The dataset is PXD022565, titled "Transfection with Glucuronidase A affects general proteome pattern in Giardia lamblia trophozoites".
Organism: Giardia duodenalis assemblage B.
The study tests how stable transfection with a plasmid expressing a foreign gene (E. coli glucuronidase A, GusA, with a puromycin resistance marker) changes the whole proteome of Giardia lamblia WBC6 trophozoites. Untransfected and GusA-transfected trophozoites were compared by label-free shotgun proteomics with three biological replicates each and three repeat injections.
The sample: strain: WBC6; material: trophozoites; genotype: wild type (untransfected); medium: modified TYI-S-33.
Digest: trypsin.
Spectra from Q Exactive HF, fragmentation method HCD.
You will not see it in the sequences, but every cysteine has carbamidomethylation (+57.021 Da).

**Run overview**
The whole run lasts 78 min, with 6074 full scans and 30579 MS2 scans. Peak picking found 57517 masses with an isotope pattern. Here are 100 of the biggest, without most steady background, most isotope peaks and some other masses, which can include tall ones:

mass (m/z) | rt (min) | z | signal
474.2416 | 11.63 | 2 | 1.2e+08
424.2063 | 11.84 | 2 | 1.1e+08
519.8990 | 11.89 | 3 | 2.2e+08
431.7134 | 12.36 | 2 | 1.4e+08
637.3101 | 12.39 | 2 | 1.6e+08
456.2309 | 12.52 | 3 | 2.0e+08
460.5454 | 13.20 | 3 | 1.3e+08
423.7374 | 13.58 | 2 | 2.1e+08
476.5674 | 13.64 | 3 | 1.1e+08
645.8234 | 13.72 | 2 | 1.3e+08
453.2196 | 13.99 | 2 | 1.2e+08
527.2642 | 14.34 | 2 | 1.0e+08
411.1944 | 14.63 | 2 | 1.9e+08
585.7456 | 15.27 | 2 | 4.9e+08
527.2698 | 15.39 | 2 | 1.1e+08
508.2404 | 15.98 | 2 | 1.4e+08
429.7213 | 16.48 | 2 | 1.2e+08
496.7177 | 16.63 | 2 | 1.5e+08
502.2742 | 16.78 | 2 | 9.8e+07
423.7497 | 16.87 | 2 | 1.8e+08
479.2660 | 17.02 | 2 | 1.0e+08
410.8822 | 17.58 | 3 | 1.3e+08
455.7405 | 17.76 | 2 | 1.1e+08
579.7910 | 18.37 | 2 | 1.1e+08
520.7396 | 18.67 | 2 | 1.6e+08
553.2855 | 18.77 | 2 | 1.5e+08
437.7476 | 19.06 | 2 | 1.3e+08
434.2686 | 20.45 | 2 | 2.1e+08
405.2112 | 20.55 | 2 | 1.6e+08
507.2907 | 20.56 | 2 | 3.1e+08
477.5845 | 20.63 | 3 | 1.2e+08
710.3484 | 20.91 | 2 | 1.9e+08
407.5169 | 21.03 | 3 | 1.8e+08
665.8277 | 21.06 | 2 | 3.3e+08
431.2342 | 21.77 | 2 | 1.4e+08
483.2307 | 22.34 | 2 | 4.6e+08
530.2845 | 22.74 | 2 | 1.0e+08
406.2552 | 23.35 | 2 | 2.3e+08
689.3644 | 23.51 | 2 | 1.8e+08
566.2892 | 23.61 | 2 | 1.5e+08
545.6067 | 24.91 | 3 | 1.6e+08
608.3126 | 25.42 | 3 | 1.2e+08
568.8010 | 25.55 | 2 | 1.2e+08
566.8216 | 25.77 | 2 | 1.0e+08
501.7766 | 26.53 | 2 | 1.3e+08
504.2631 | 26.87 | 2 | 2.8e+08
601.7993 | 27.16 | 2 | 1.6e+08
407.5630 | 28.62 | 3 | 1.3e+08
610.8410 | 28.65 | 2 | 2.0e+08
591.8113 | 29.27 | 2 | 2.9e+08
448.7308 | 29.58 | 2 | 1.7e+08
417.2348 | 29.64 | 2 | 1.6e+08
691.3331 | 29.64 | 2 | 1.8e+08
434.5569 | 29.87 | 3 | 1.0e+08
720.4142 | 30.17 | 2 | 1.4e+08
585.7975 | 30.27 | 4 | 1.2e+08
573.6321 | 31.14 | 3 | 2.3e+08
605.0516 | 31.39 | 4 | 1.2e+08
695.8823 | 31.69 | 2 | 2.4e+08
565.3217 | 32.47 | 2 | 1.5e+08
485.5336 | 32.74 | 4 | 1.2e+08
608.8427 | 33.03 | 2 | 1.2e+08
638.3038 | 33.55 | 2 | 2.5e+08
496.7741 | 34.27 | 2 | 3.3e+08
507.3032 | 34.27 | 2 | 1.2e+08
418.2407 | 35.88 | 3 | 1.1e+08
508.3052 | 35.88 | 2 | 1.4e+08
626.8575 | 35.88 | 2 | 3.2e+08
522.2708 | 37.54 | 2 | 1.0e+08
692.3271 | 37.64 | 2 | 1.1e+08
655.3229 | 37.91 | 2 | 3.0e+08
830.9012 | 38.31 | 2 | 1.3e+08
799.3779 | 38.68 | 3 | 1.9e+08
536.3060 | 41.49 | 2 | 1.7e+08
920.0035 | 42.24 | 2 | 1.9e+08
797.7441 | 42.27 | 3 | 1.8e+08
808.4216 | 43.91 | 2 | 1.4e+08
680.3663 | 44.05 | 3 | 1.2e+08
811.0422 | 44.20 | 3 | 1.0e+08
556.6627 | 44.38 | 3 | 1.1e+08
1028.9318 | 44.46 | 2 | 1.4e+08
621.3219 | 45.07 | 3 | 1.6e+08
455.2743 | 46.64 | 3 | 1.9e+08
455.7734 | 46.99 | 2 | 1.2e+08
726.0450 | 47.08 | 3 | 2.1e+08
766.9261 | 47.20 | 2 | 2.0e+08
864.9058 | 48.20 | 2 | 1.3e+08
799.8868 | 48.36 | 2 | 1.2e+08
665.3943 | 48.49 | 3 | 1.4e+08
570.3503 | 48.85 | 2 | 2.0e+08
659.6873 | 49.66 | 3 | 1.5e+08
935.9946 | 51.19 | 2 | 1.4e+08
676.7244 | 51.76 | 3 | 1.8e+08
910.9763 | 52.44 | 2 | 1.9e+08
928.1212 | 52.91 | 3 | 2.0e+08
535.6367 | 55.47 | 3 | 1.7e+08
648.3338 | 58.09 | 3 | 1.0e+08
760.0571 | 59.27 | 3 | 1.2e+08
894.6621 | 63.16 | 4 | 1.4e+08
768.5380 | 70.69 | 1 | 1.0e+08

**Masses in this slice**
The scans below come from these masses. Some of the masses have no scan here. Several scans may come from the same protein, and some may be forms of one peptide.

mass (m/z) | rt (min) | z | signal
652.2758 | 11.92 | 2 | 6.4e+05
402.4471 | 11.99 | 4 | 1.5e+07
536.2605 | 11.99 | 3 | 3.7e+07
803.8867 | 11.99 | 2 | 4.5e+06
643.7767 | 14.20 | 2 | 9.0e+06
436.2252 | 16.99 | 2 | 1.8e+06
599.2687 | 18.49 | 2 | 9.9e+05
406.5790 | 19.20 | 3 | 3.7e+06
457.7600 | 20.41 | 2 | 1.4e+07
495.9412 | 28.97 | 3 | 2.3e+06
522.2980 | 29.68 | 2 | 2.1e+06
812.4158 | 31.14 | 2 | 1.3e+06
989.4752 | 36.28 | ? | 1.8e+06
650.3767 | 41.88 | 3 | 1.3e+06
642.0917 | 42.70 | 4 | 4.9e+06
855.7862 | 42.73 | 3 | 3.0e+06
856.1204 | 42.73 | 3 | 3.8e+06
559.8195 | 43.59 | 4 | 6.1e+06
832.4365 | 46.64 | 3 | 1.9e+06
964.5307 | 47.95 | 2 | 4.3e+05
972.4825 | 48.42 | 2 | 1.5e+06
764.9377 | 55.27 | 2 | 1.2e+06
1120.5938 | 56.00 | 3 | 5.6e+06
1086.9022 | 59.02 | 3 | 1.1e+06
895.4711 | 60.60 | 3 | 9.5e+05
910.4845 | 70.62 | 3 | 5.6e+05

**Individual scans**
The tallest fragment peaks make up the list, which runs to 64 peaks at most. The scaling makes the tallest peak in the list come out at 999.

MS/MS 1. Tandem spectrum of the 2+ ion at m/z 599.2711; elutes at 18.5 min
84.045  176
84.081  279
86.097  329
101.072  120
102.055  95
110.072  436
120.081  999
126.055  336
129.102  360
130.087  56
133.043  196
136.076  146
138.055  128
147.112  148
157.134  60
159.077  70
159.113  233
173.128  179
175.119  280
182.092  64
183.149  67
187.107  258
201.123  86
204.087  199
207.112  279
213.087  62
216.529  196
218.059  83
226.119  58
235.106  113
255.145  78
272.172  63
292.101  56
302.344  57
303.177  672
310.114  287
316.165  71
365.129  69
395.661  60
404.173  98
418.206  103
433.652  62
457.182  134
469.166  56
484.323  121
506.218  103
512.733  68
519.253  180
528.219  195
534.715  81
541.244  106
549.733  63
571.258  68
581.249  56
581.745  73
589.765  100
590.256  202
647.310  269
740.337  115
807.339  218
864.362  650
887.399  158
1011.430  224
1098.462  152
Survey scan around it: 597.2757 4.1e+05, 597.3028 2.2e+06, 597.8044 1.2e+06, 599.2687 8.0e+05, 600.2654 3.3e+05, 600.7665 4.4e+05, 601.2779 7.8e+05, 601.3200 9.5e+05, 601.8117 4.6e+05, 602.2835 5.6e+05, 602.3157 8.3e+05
Sequence: VSFGCQTDQR [near certain]
Fragment matches:
m/z 175.12: y1
m/z 303.18: y2
m/z 418.21: y3
m/z 519.25: y4
m/z 647.31: y5
m/z 807.34: y6
m/z 404.17: y6²⁺
m/z 864.36: y7
m/z 1011.43: y8
m/z 506.22: y8²⁺
m/z 1098.46: y9
m/z 549.73: y9²⁺
m/z 187.11: b2
m/z 395.66: y6-NH3²⁺
m/z 316.17: b3-H2O
m/z 159.11: a2
m/z 207.11: internal SF-CO
m/z 218.06: internal GC
m/z 235.11: internal SF
m/z 365.13: internal FGC
m/z 84.05: immonium Q-NH3
m/z 101.07: immonium Q
m/z 120.08: immonium F
m/z 133.04: immonium C(cam)

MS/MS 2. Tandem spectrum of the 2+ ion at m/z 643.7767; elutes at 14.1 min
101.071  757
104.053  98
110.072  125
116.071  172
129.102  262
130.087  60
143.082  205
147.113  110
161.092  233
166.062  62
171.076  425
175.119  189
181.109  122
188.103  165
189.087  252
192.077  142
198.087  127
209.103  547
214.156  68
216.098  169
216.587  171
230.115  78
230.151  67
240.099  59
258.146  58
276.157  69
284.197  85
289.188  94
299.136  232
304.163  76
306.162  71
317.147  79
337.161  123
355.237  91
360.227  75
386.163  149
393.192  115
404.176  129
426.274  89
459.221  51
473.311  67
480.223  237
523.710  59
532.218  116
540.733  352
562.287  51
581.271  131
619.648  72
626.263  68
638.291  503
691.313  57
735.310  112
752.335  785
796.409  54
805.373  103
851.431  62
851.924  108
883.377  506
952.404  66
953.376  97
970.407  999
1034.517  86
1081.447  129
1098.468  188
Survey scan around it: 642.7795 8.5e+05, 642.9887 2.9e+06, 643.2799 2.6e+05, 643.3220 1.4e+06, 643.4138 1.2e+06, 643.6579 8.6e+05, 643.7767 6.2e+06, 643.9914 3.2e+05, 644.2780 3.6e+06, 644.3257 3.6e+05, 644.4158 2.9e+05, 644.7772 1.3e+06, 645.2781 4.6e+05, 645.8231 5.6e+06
Sequence: STQSMNGTSSMR [near certain]
Fragment matches:
m/z 175.12: y1
m/z 306.16: y2
m/z 393.19: y3
m/z 480.22: y4
m/z 581.27: y5
m/z 638.29: y6
m/z 752.34: y7
m/z 883.38: y8
m/z 970.41: y9
m/z 1098.47: y10
m/z 189.09: b2
m/z 317.15: b3
m/z 404.18: b4
m/z 735.31: y7-NH3
m/z 952.40: y9-H2O
m/z 953.38: y9-NH3
m/z 1081.45: y10-NH3
m/z 540.73: y10-H2O²⁺
m/z 171.08: b2-H2O
m/z 299.14: b3-H2O
m/z 386.16: b4-H2O
m/z 161.09: a2
m/z 188.10: internal QS-CO
m/z 198.09: internal QS-H2O
m/z 216.10: internal QS
m/z 230.12: internal TQ
m/z 101.07: immonium Q
m/z 104.05: immonium M
Apparently also in the isolation window: AHQIENTVTKNESAQEK, 3+, precursor 642.99. Ions: y1 147.11, b2 209.10, y2 276.16, b3 337.16, y5 562.29, y7 805.37, y9 1034.52

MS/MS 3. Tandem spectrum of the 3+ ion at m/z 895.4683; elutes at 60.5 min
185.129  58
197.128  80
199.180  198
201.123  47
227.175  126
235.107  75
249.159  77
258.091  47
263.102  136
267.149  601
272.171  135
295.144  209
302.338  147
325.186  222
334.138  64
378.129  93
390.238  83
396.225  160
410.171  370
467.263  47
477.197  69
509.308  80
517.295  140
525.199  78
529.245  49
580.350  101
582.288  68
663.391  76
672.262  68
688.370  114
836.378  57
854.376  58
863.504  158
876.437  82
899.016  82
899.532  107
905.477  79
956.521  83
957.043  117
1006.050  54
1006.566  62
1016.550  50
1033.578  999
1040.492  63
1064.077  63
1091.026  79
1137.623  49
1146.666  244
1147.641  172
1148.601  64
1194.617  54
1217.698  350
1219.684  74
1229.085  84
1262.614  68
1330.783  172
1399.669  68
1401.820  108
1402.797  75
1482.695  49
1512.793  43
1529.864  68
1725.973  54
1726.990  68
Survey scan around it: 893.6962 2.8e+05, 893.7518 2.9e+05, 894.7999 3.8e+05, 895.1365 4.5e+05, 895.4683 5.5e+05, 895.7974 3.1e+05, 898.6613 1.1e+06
Sequence: FFDFDVDAPVQAIALPSSVFVNRK picked at isotope +2 [near certain]
Fragment matches:
m/z 663.39: y5
m/z 1033.58: y9
m/z 517.30: y9²⁺
m/z 1146.67: y10
m/z 1217.70: y11
m/z 1330.78: y12
m/z 1401.82: y13
m/z 1529.86: y14
m/z 1725.97: y16
m/z 863.50: y16²⁺
m/z 899.02: y17²⁺
m/z 956.52: y18²⁺
m/z 1006.05: y19²⁺
m/z 1194.62: y22²⁺
m/z 295.14: b2
m/z 410.17: b3
m/z 672.26: b5
m/z 1016.55: y9-NH3
m/z 267.15: a2
m/z 185.13: internal AI
m/z 197.13: internal PV
m/z 235.11: internal FD-CO
m/z 263.10: internal FD
m/z 325.19: internal PVQ
m/z 378.13: internal DFD
m/z 396.23: internal APVQ
m/z 477.20: internal DFDV
m/z 509.31: internal PVQAI
m/z 525.20: internal FDFD
m/z 1726.99: y16 iso1

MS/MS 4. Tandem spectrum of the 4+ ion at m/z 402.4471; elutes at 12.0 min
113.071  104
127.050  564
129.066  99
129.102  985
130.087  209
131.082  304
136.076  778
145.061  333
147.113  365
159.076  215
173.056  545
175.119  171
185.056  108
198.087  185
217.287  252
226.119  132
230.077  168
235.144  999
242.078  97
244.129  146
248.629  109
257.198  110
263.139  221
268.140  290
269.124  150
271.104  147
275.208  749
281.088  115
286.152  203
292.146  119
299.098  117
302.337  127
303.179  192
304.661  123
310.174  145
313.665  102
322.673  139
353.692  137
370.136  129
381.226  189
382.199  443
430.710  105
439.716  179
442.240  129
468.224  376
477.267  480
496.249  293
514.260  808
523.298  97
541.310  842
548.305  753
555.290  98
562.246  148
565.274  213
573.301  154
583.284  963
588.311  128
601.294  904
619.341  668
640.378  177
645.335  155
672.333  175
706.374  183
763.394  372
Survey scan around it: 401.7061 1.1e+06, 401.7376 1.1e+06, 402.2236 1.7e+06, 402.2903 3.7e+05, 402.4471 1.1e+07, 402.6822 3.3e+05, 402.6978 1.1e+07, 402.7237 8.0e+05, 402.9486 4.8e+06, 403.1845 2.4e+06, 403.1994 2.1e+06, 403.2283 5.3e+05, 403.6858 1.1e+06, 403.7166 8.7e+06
Sequence: ERLDSAGDGSAASDKK [near certain]
Fragment matches:
m/z 147.11: y1
m/z 275.21: y2
m/z 477.27: y4
m/z 548.31: y5
m/z 619.34: y6
m/z 310.17: y6²⁺
m/z 706.37: y7
m/z 353.69: y7²⁺
m/z 763.39: y8
m/z 382.20: y8²⁺
m/z 439.72: y9²⁺
m/z 468.22: y10²⁺
m/z 286.15: b2
m/z 514.26: b4
m/z 601.29: b5
m/z 672.33: b6
m/z 129.10: y1-H2O
m/z 130.09: y1-NH3
m/z 257.20: y2-H2O
m/z 430.71: y9-H2O²⁺
m/z 268.14: b2-H2O
m/z 269.12: b2-NH3
m/z 381.23: b3-H2O
m/z 496.25: b4-H2O
m/z 248.63: b4-H2O²⁺
m/z 583.28: b5-H2O
m/z 292.15: b5-H2O²⁺
m/z 573.30: a5
m/z 127.05: internal GS-H2O
m/z 129.07: internal AG
m/z 131.08: internal SA-CO
m/z 145.06: internal GS
m/z 159.08: internal SA
m/z 173.06: internal GD
m/z 230.08: internal GDG
m/z 244.13: internal DK

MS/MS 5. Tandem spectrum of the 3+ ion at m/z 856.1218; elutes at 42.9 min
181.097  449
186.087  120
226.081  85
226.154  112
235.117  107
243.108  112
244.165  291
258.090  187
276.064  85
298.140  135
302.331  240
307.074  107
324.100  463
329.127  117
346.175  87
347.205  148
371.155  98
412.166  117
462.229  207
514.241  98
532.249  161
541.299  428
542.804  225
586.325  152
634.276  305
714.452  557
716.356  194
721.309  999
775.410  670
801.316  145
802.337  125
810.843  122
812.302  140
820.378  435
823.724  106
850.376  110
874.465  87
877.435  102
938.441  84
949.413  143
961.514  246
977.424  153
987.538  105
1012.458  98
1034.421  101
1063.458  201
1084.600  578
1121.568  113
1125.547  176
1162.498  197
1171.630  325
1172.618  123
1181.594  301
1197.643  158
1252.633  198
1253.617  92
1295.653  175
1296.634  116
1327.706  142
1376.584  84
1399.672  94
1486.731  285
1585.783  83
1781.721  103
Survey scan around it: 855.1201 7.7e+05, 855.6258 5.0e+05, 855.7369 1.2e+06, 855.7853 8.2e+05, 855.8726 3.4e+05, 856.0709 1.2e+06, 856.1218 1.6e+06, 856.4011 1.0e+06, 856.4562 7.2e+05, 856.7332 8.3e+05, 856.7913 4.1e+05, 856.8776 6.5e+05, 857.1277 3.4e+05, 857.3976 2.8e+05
Sequence: VKETEFYDLLGVSPSADPQTIKK picked at isotope +1 [very likely]
Fragment matches:
m/z 714.45: y6
m/z 987.54: y9
m/z 1084.60: y10
m/z 542.80: y10²⁺
m/z 1171.63: y11
m/z 586.33: y11²⁺
m/z 1012.46: b8
m/z 1125.55: b9
m/z 1295.65: b11
m/z 716.36: b6-H2O
m/z 371.16: internal PSAD

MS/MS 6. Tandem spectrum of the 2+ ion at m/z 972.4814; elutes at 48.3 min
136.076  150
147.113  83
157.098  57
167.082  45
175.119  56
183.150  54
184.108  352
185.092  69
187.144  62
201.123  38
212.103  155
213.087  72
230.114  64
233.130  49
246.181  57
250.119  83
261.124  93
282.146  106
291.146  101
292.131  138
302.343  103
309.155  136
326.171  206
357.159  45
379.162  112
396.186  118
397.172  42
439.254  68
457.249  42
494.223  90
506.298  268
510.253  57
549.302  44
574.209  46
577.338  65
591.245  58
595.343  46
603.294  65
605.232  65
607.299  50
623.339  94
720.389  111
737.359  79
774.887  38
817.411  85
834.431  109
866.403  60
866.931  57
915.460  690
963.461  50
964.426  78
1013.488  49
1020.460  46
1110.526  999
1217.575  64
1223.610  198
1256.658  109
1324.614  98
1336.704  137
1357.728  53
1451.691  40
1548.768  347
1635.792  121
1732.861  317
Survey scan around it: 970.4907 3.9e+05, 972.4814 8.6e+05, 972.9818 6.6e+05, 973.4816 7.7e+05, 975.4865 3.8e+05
Sequence: NPPSPDLLPFECAPYVK [near certain]
Fragment matches:
m/z 147.11: y1
m/z 246.18: y2
m/z 506.30: y4
m/z 577.34: y5
m/z 737.36: y6
m/z 866.40: y7
m/z 1013.49: y8
m/z 1110.53: y9
m/z 1223.61: y10
m/z 1336.70: y11
m/z 1548.77: y13
m/z 774.89: y13²⁺
m/z 1635.79: y14
m/z 1732.86: y15
m/z 866.93: y15²⁺
m/z 915.46: y16²⁺
m/z 212.10: b2
m/z 309.16: b3
m/z 396.19: b4
m/z 834.43: b8
m/z 603.29: y10-H2O²⁺
m/z 291.15: b3-H2O
m/z 292.13: b3-NH3
m/z 379.16: b4-NH3
m/z 591.25: b6-NH3
m/z 817.41: b8-NH3
m/z 184.11: a2
m/z 963.46: parent-H2O²⁺
m/z 157.10: internal PS-CO
m/z 167.08: internal PS-H2O
m/z 185.09: internal PS
m/z 213.09: internal PD
m/z 233.13: internal PY-CO
m/z 261.12: internal PY
m/z 282.15: internal PPS
m/z 326.17: internal PDL
m/z 397.17: internal PSPD
m/z 439.25: internal PDLL
m/z 494.22: internal PPSPD
m/z 510.25: internal PSPDL
m/z 623.34: internal PSPDLL
m/z 136.08: immonium Y

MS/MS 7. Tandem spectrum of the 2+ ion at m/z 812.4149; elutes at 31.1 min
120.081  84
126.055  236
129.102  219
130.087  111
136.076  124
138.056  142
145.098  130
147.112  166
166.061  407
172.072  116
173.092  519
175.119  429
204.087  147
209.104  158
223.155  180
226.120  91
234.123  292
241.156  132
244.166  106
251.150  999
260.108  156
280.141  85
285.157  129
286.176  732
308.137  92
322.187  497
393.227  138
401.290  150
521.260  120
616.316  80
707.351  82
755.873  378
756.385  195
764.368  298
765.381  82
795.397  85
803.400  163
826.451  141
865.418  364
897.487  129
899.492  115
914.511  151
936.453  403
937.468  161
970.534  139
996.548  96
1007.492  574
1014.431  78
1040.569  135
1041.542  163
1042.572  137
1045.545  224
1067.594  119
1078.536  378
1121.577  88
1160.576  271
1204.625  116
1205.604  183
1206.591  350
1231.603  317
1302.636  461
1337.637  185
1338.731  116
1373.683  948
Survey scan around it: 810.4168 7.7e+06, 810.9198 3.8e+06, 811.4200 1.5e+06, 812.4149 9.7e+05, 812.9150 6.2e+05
Sequence: IHAAADMAQQADLIR [near certain]
Fragment matches:
m/z 175.12: y1
m/z 401.29: y3
m/z 914.51: y8
m/z 1045.55: y9
m/z 1160.58: y10
m/z 1231.60: y11
m/z 616.32: y11²⁺
m/z 1302.64: y12
m/z 1373.68: y13
m/z 755.87: y14²⁺
m/z 251.15: b2
m/z 322.19: b3
m/z 393.23: b4
m/z 826.45: y7-NH3
m/z 897.49: y8-NH3
m/z 223.16: a2
m/z 803.40: parent-H2O²⁺
m/z 280.14: internal HAA

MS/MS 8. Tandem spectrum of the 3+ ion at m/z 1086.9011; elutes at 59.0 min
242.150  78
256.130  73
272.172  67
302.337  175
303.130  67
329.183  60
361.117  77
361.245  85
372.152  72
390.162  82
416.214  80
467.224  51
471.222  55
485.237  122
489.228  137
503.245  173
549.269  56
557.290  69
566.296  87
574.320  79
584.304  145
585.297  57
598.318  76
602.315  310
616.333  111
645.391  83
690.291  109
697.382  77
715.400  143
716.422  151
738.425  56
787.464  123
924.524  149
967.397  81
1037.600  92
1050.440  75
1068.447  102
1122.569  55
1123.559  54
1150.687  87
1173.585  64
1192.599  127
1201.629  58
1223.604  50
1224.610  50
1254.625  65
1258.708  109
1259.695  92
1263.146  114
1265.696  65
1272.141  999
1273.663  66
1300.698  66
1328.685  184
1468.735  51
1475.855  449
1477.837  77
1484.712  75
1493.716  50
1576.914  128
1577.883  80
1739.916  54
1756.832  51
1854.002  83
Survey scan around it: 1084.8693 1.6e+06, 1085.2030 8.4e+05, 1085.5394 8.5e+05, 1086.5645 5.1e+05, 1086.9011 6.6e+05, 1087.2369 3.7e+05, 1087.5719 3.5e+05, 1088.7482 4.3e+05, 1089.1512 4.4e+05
Sequence: VSSSQIIPTTSTSDNYTPIDILHAAGQVLTK picked at isotope +1 [near certain]
Fragment matches:
m/z 361.25: y3
m/z 645.39: y6
m/z 716.42: y7
m/z 787.46: y8
m/z 924.52: y9
m/z 1037.60: y10
m/z 1150.69: y11
m/z 1265.70: y12
m/z 1475.86: y14
m/z 738.43: y14²⁺
m/z 1576.91: y15
m/z 1854.00: y17
m/z 1122.57: y21²⁺
m/z 1223.60: y23²⁺
m/z 1272.14: y24²⁺
m/z 1328.69: y25²⁺
m/z 489.23: b5
m/z 602.32: b6
m/z 715.40: b7
m/z 256.13: b3-H2O
m/z 471.22: b5-H2O
m/z 584.30: b6-H2O
m/z 585.30: b6-NH3
m/z 697.38: b7-H2O
m/z 1263.15: b24-NH3²⁺
m/z 574.32: a6
m/z 242.15: internal QI
m/z 303.13: internal SSQ
m/z 390.16: internal SSSQ
m/z 416.21: internal SSQI

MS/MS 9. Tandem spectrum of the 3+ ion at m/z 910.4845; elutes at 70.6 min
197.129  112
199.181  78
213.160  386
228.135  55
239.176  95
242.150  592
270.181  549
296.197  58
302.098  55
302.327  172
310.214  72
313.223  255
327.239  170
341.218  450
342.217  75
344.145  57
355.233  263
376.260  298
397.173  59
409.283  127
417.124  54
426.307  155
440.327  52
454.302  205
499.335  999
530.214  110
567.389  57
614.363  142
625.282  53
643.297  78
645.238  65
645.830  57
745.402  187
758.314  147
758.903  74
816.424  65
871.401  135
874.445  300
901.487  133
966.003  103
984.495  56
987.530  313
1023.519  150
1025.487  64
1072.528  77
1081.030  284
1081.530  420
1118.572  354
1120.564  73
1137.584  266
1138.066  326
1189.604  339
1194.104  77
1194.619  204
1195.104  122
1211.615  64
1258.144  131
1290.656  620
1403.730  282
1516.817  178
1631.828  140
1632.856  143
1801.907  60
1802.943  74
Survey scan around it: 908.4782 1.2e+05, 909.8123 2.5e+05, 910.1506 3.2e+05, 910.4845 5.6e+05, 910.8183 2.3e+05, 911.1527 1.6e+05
Sequence: unknown

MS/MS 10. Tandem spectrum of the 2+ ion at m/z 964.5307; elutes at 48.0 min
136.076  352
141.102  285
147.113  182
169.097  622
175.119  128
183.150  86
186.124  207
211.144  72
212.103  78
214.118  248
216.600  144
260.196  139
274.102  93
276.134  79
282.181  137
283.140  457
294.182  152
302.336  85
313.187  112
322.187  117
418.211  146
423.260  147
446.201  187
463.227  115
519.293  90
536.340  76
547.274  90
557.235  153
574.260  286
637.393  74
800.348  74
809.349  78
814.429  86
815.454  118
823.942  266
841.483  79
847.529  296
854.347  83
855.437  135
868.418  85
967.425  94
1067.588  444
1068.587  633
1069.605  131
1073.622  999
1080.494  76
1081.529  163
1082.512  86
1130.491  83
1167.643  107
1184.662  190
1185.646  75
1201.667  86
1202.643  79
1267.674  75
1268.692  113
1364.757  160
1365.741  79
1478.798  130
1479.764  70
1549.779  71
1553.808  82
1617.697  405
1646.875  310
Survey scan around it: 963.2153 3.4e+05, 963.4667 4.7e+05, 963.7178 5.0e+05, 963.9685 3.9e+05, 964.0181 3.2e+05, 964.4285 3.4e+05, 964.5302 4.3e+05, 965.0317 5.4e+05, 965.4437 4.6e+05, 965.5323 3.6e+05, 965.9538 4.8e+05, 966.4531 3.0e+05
Sequence: APIPANYQPEPLTLYIK [near certain]
Fragment matches:
m/z 147.11: y1
m/z 260.20: y2
m/z 423.26: y3
m/z 536.34: y4
m/z 637.39: y5
m/z 847.53: y7
m/z 1073.62: y9
m/z 1364.76: y11
m/z 1478.80: y12
m/z 1646.88: y14
m/z 823.94: y14²⁺
m/z 169.10: b2
m/z 282.18: b3
m/z 855.44: b8
m/z 1081.53: b10
m/z 1184.66: y10-NH3
m/z 141.10: a2
m/z 183.15: internal PI-CO
m/z 211.14: internal PI
m/z 283.14: internal PAN
m/z 446.20: internal PANY
m/z 574.26: internal PANYQ
m/z 136.08: immonium Y

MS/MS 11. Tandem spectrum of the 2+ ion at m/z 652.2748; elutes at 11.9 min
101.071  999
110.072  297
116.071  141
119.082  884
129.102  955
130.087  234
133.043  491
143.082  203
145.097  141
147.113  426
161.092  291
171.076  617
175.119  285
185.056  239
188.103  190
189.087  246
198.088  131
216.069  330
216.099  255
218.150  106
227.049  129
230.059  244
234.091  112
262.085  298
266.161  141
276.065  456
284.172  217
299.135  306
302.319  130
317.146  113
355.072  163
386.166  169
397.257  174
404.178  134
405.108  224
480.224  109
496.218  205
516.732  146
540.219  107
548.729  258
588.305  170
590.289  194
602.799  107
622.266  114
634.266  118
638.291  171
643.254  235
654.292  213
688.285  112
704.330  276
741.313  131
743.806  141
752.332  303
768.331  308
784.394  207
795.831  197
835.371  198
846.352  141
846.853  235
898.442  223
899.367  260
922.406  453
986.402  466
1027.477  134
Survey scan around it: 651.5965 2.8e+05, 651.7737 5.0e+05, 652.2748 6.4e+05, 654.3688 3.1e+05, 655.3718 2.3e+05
Sequence: STQSM(ox)NGTSSMR picked at isotope +1 [very likely]
Fragment matches:
m/z 175.12: y1
m/z 480.22: y4
m/z 638.29: y6
m/z 752.33: y7
m/z 899.37: y8
m/z 986.40: y9
m/z 189.09: b2
m/z 317.15: b3
m/z 404.18: b4
m/z 835.37: y8-CH4SO
m/z 922.41: y9-CH4SO
m/z 548.73: y10-H2O²⁺
m/z 171.08: b2-H2O
m/z 299.14: b3-H2O
m/z 386.17: b4-H2O
m/z 161.09: a2
m/z 643.25: parent-NH3²⁺
m/z 101.07: immonium Q

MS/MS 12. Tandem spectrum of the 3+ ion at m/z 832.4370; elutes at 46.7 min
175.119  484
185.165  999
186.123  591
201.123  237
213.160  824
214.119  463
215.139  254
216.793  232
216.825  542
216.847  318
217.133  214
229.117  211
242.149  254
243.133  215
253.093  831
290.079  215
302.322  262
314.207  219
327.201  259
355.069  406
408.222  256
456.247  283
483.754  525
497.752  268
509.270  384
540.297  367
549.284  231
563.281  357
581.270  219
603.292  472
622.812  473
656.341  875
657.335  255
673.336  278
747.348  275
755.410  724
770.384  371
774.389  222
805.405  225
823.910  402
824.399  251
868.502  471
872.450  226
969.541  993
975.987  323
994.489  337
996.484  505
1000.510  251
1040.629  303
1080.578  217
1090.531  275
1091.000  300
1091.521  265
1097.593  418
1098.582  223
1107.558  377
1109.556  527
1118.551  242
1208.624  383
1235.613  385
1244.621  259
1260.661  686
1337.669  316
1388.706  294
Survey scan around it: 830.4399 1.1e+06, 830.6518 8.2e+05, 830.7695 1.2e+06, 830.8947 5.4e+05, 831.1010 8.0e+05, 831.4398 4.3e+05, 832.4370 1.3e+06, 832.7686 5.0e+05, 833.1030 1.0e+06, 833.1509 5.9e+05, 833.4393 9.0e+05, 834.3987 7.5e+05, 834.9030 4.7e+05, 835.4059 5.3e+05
Sequence: HDTLNKDGIIQYQTIVFTNFK [near certain]
Fragment matches:
m/z 408.22: y3
m/z 509.27: y4
m/z 656.34: y5
m/z 755.41: y6
m/z 868.50: y7
m/z 969.54: y8
m/z 1097.59: y9
m/z 1260.66: y10
m/z 1388.71: y11
m/z 253.09: b2
m/z 581.27: b5
m/z 824.40: b7
m/z 994.49: b9
m/z 497.75: b9²⁺
m/z 1107.56: b10
m/z 1080.58: y9-NH3
m/z 540.30: y9-H2O²⁺
m/z 1090.53: b10-NH3
m/z 805.41: b14-H2O²⁺
m/z 314.21: internal TIV

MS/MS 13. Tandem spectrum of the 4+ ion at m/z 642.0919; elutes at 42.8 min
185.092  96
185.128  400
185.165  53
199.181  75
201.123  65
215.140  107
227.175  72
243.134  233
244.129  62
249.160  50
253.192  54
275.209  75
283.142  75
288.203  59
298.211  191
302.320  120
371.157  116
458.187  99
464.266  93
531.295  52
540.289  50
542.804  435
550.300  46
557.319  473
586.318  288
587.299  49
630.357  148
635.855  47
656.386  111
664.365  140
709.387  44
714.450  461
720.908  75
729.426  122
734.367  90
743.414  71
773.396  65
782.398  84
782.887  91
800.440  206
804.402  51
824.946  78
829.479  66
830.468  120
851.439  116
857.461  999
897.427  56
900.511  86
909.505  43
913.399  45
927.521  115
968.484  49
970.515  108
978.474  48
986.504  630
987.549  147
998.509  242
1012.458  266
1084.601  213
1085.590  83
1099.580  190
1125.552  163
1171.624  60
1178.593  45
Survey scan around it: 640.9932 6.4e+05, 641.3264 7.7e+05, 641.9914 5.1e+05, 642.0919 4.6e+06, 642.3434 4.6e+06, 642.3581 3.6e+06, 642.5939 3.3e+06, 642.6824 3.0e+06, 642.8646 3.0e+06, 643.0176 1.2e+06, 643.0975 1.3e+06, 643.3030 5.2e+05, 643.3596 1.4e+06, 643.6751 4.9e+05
Sequence: VKETEFYDLLGVSPSADPQTIKK [near certain]
Fragment matches:
m/z 275.21: y2
m/z 714.45: y6
m/z 829.48: y7
m/z 900.51: y8
m/z 987.55: y9
m/z 1084.60: y10
m/z 542.80: y10²⁺
m/z 1171.62: y11
m/z 586.32: y11²⁺
m/z 635.86: y12²⁺
m/z 664.37: y13²⁺
m/z 720.91: y14²⁺
m/z 587.30: b5
m/z 734.37: b6
m/z 897.43: b7
m/z 1012.46: b8
m/z 1125.55: b9
m/z 970.52: y9-NH3
m/z 244.13: internal GVS
m/z 371.16: internal PSAD
Apparently also in the isolation window: LYYRPSAFPTVVNEIR, 3+, precursor 642.35. Ions: y2 288.20, y5 630.36, y6 729.43, y7 830.47, b7 851.44, y8 927.52, b8 998.51

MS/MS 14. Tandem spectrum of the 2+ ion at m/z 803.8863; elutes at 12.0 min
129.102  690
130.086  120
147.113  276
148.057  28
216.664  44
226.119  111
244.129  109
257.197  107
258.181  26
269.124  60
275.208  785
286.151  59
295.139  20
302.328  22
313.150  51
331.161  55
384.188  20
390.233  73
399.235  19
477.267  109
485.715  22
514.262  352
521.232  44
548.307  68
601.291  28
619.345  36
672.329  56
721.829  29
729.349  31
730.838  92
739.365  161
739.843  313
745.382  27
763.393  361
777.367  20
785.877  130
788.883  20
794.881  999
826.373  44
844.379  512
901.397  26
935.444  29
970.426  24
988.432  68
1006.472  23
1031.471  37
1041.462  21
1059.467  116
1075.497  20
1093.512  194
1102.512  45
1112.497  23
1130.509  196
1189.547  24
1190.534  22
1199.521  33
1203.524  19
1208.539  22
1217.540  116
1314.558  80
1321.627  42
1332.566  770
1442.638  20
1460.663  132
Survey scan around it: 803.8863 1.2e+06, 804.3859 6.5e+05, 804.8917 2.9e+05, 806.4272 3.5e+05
The same neutral mass as scan 4, at another charge and at about the same time. Recurring here: that scan's b5, b6, y1, y2, y4, y5, y6 and y8.
Sequence: ERLDSAGDGSAASDKK [near certain]
Fragment matches:
m/z 147.11: y1
m/z 275.21: y2
m/z 390.23: y3
m/z 477.27: y4
m/z 548.31: y5
m/z 619.35: y6
m/z 763.39: y8
m/z 935.44: y10
m/z 1006.47: y11
m/z 1093.51: y12
m/z 1208.54: y13
m/z 1321.63: y14
m/z 739.37: y15²⁺
m/z 286.15: b2
m/z 399.24: b3
m/z 514.26: b4
m/z 601.29: b5
m/z 672.33: b6
m/z 729.35: b7
m/z 844.38: b8
m/z 901.40: b9
m/z 988.43: b10
m/z 1059.47: b11
m/z 1130.51: b12
m/z 1217.54: b13
m/z 1332.57: b14
m/z 1460.66: b15
m/z 730.84: b15²⁺
m/z 129.10: y1-H2O
m/z 130.09: y1-NH3
m/z 257.20: y2-H2O
m/z 258.18: y2-NH3
m/z 745.38: y8-H2O
m/z 1075.50: y12-H2O
m/z 1190.53: y13-H2O
m/z 269.12: b2-NH3
m/z 826.37: b8-H2O
m/z 970.43: b10-H2O
m/z 485.72: b10-H2O²⁺
m/z 1041.46: b11-H2O
m/z 521.23: b11-H2O²⁺
m/z 1112.50: b12-H2O
m/z 1199.52: b13-H2O
m/z 1314.56: b14-H2O
m/z 1442.64: b15-H2O
m/z 721.83: b15-H2O²⁺
m/z 1031.47: a11
m/z 1102.51: a12
m/z 1189.55: a13
m/z 794.88: parent-H2O²⁺
m/z 244.13: internal DK
m/z 313.15: internal SDK-H2O
m/z 331.16: internal SDK

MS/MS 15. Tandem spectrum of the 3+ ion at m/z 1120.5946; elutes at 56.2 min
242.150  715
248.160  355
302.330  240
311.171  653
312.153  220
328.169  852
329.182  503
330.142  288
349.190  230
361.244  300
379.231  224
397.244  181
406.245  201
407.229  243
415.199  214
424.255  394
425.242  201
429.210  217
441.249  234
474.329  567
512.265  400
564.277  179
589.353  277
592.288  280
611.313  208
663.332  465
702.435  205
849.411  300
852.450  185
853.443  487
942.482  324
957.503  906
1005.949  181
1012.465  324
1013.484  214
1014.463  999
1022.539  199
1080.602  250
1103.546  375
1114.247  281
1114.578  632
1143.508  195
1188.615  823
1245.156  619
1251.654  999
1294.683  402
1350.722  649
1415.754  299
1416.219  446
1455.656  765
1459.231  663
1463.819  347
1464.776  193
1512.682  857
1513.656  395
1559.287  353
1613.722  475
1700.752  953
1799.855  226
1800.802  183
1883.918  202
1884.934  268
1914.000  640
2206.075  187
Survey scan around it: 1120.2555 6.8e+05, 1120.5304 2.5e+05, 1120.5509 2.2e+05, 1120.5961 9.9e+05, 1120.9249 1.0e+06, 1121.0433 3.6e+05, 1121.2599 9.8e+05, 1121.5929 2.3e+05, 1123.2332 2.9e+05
Sequence: QISISGGQVLGIYEPESHLVGNSQYLDLLTK picked at isotope +1 [near certain]
Fragment matches:
m/z 248.16: y2
m/z 361.24: y3
m/z 474.33: y4
m/z 589.35: y5
m/z 702.44: y6
m/z 1080.60: y9
m/z 1251.65: y11
m/z 1350.72: y12
m/z 1463.82: y13
m/z 1914.00: y17
m/z 957.50: y17²⁺
m/z 2206.08: y19
m/z 1103.55: y19²⁺
m/z 1188.62: y21²⁺
m/z 1245.16: y22²⁺
m/z 1294.68: y23²⁺
m/z 1415.75: y26²⁺
m/z 1459.23: y27²⁺
m/z 1559.29: y29²⁺
m/z 242.15: b2
m/z 329.18: b3
m/z 311.17: b3-H2O
m/z 312.15: b3-NH3
m/z 424.26: b4-H2O
m/z 425.24: b4-NH3
m/z 512.27: b5-NH3
m/z 852.45: b9-H2O
m/z 853.44: b9-NH3
m/z 1114.25: parent-H2O³⁺
m/z 1114.58: parent-NH3³⁺
m/z 330.14: internal NSQ
m/z 564.28: internal PESHL

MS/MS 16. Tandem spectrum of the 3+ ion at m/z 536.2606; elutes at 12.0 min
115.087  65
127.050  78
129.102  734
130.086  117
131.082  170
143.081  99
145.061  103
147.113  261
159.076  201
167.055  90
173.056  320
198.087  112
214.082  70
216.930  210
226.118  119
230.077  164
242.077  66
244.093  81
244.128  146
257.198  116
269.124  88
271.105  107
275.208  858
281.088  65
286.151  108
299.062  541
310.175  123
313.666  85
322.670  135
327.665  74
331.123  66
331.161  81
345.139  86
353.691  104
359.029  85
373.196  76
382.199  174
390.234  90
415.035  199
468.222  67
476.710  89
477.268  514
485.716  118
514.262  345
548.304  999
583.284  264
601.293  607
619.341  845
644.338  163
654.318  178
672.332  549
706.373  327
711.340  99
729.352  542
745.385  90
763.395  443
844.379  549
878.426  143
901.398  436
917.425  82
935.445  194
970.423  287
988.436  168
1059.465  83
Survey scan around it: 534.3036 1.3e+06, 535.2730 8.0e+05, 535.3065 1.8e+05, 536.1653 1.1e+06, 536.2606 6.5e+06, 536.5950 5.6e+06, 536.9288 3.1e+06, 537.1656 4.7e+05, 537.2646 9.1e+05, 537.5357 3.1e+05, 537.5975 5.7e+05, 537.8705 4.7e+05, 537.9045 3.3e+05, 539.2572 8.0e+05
The same neutral mass as scan 4, in a different charge state and at about the same time. The peaks in common include scan 4's y5, y6, y6²⁺, y7, y7²⁺, y8, y8²⁺ and y10²⁺.
Sequence: ERLDSAGDGSAASDKK [near certain]
Fragment matches:
m/z 147.11: y1
m/z 275.21: y2
m/z 390.23: y3
m/z 477.27: y4
m/z 548.30: y5
m/z 619.34: y6
m/z 310.18: y6²⁺
m/z 706.37: y7
m/z 353.69: y7²⁺
m/z 763.40: y8
m/z 382.20: y8²⁺
m/z 878.43: y9
m/z 935.45: y10
m/z 468.22: y10²⁺
m/z 286.15: b2
m/z 514.26: b4
m/z 601.29: b5
m/z 672.33: b6
m/z 729.35: b7
m/z 844.38: b8
m/z 901.40: b9
m/z 988.44: b10
m/z 1059.47: b11
m/z 129.10: y1-H2O
m/z 130.09: y1-NH3
m/z 257.20: y2-H2O
m/z 745.39: y8-H2O
m/z 373.20: y8-H2O²⁺
m/z 917.43: y10-H2O
m/z 269.12: b2-NH3
m/z 583.28: b5-H2O
m/z 654.32: b6-H2O
m/z 327.67: b6-H2O²⁺
m/z 711.34: b7-H2O
m/z 970.42: b10-H2O
m/z 485.72: b10-H2O²⁺
m/z 644.34: a6
m/z 115.09: internal AA-CO
m/z 127.05: internal GS-H2O
m/z 131.08: internal SA-CO
m/z 143.08: internal AA
m/z 145.06: internal GS
m/z 159.08: internal SA
m/z 173.06: internal GD
m/z 230.08: internal GDG
m/z 244.09: internal AGD
m/z 244.13: internal DK
m/z 331.12: internal DSAG
m/z 331.16: internal SDK
m/z 345.14: internal AASD

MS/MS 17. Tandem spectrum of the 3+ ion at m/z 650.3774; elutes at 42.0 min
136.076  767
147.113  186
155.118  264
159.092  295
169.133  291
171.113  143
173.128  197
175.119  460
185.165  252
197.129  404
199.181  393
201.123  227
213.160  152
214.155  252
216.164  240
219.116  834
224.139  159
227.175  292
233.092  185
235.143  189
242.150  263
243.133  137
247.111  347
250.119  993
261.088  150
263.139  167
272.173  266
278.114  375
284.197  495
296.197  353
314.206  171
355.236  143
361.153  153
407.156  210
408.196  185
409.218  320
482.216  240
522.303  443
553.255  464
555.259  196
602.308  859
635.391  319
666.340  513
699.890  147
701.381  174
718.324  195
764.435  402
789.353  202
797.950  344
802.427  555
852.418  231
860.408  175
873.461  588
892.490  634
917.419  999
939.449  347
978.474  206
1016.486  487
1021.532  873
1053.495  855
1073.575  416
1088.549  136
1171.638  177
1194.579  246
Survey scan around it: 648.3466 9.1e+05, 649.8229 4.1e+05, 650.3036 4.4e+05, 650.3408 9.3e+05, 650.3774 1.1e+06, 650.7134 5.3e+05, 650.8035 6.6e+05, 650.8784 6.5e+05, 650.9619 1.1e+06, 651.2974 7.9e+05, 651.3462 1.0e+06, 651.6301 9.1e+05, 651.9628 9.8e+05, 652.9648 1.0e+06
Sequence: QLIPVVQSLDNQTLKPR [very likely]
Fragment matches:
m/z 175.12: y1
m/z 272.17: y2
m/z 1171.64: y10
m/z 699.89: y12²⁺
m/z 797.95: y14²⁺
m/z 242.15: b2
m/z 355.24: b3
m/z 224.14: b2-H2O
m/z 214.16: a2
Apparently also in the isolation window: M(ox)VNSWLAFCR, 2+, precursor 650.30. Ions: b2 247.11, b3 361.15, y3 482.22, y4 553.26, y5 666.34, y6 852.42, y7 939.45, y8 1053.50

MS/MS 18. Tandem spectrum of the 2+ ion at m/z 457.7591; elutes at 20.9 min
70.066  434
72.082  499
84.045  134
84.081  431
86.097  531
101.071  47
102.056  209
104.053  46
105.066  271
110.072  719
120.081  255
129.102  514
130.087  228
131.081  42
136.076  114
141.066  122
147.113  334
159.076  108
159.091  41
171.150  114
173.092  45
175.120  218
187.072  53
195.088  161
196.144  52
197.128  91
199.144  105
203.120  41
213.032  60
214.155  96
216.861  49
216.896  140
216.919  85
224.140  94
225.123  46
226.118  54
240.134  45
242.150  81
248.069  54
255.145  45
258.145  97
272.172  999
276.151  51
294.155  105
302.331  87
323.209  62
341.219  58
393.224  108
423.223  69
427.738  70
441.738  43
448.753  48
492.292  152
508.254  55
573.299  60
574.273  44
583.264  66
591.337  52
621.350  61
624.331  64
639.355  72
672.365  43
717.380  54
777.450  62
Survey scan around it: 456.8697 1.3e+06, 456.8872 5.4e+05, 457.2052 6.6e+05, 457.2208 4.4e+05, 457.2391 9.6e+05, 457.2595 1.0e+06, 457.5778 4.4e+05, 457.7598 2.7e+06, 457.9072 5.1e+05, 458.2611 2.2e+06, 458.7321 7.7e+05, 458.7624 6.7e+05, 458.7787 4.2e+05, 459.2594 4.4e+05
Sequence: HGVVVFEK [near certain]
Fragment matches:
m/z 147.11: y1
m/z 276.15: y2
m/z 423.22: y3
m/z 621.35: y5
m/z 777.45: y7
m/z 195.09: b2
m/z 294.16: b3
m/z 393.22: b4
m/z 492.29: b5
m/z 639.36: b6
m/z 129.10: y1-H2O
m/z 130.09: y1-NH3
m/z 258.15: y2-H2O
m/z 448.75: parent-H2O²⁺
m/z 72.08: immonium V
m/z 84.05: immonium E-H2O
m/z 84.08: immonium K-NH3
m/z 102.06: immonium E
m/z 110.07: immonium H
m/z 120.08: immonium F

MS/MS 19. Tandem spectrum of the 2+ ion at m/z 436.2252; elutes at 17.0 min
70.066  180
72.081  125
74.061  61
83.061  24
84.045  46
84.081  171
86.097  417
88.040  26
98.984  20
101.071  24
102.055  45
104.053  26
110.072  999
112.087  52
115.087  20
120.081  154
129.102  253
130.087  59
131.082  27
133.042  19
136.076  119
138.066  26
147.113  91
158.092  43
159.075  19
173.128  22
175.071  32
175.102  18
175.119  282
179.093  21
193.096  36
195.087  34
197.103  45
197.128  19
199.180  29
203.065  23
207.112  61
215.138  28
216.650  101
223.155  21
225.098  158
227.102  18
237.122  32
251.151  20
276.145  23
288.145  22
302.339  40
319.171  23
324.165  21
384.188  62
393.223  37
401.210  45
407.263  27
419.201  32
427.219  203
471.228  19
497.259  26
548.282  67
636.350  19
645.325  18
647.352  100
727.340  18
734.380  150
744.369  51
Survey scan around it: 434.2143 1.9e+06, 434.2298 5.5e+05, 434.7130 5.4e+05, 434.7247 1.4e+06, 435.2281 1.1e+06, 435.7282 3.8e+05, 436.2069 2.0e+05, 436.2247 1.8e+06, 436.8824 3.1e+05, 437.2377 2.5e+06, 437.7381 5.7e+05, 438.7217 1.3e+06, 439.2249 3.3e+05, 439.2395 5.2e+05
Sequence: HSVFPER [near certain]
Fragment matches:
m/z 175.12: y1
m/z 401.21: y3
m/z 548.28: y4
m/z 647.35: y5
m/z 734.38: y6
m/z 225.10: b2
m/z 324.17: b3
m/z 471.23: b4
m/z 158.09: y1-NH3
m/z 384.19: y3-NH3
m/z 197.10: a2
m/z 427.22: parent-H2O²⁺
m/z 227.10: internal PE
m/z 70.07: immonium P
m/z 72.08: immonium V
m/z 84.05: immonium E-H2O
m/z 102.06: immonium E
m/z 110.07: immonium H
m/z 112.09: immonium R-NH3
m/z 120.08: immonium F

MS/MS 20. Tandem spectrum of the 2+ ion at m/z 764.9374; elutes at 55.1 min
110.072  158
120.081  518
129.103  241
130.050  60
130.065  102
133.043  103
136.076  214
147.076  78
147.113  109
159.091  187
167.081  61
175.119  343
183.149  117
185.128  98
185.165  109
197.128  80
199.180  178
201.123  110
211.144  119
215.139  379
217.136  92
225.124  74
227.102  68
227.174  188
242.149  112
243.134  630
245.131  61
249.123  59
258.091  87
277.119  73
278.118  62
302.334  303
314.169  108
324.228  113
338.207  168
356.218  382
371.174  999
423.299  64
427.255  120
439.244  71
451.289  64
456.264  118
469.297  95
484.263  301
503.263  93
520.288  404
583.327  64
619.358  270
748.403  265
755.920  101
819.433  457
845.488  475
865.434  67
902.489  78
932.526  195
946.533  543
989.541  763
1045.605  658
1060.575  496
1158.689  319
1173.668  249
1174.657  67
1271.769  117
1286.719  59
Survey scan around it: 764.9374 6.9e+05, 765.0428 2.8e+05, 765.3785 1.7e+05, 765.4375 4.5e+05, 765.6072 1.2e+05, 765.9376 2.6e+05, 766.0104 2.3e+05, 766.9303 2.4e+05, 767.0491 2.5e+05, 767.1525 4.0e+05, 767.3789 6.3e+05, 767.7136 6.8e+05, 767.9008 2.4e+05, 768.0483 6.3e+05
Sequence: EIILAGLAEVPFTR [near certain]
Fragment matches:
m/z 175.12: y1
m/z 520.29: y4
m/z 619.36: y5
m/z 748.40: y6
m/z 819.43: y7
m/z 932.53: y8
m/z 989.54: y9
m/z 1060.58: y10
m/z 1173.67: y11
m/z 243.13: b2
m/z 356.22: b3
m/z 469.30: b4
m/z 503.26: y4-NH3
m/z 225.12: b2-H2O
m/z 338.21: b3-H2O
m/z 451.29: b4-H2O
m/z 215.14: a2
m/z 185.13: internal LA
m/z 197.13: internal VP
m/z 199.18: internal II-CO
m/z 217.14: internal PF-CO
m/z 227.17: internal II
m/z 242.15: internal LAG
m/z 245.13: internal PF
m/z 249.12: internal FT
m/z 314.17: internal LAE
m/z 120.08: immonium F

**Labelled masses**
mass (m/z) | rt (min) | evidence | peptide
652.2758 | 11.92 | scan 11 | STQSM(ox)NGTSSMR picked at isotope +1
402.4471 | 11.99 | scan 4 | ERLDSAGDGSAASDKK
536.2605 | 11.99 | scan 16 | ERLDSAGDGSAASDKK
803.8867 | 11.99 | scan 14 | ERLDSAGDGSAASDKK
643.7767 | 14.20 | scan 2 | STQSMNGTSSMR
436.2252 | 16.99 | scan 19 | HSVFPER
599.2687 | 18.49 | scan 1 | VSFGCQTDQR
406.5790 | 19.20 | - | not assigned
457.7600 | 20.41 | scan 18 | HGVVVFEK
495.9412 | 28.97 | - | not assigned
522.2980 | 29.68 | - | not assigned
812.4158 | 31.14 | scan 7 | IHAAADMAQQADLIR
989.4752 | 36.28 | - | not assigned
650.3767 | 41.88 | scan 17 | QLIPVVQSLDNQTLKPR
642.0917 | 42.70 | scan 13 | VKETEFYDLLGVSPSADPQTIKK
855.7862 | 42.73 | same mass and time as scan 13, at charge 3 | VKETEFYDLLGVSPSADPQTIKK
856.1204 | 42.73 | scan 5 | VKETEFYDLLGVSPSADPQTIKK picked at isotope +1
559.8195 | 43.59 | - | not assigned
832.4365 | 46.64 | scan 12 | HDTLNKDGIIQYQTIVFTNFK
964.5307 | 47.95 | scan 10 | APIPANYQPEPLTLYIK
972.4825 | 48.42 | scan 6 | NPPSPDLLPFECAPYVK
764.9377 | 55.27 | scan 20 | EIILAGLAEVPFTR
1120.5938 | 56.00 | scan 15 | QISISGGQVLGIYEPESHLVGNSQYLDLLTK picked at isotope +1
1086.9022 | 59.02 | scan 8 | VSSSQIIPTTSTSDNYTPIDILHAAGQVLTK picked at isotope +1
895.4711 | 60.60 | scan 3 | FFDFDVDAPVQAIALPSSVFVNRK picked at isotope +2
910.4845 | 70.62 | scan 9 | not assigned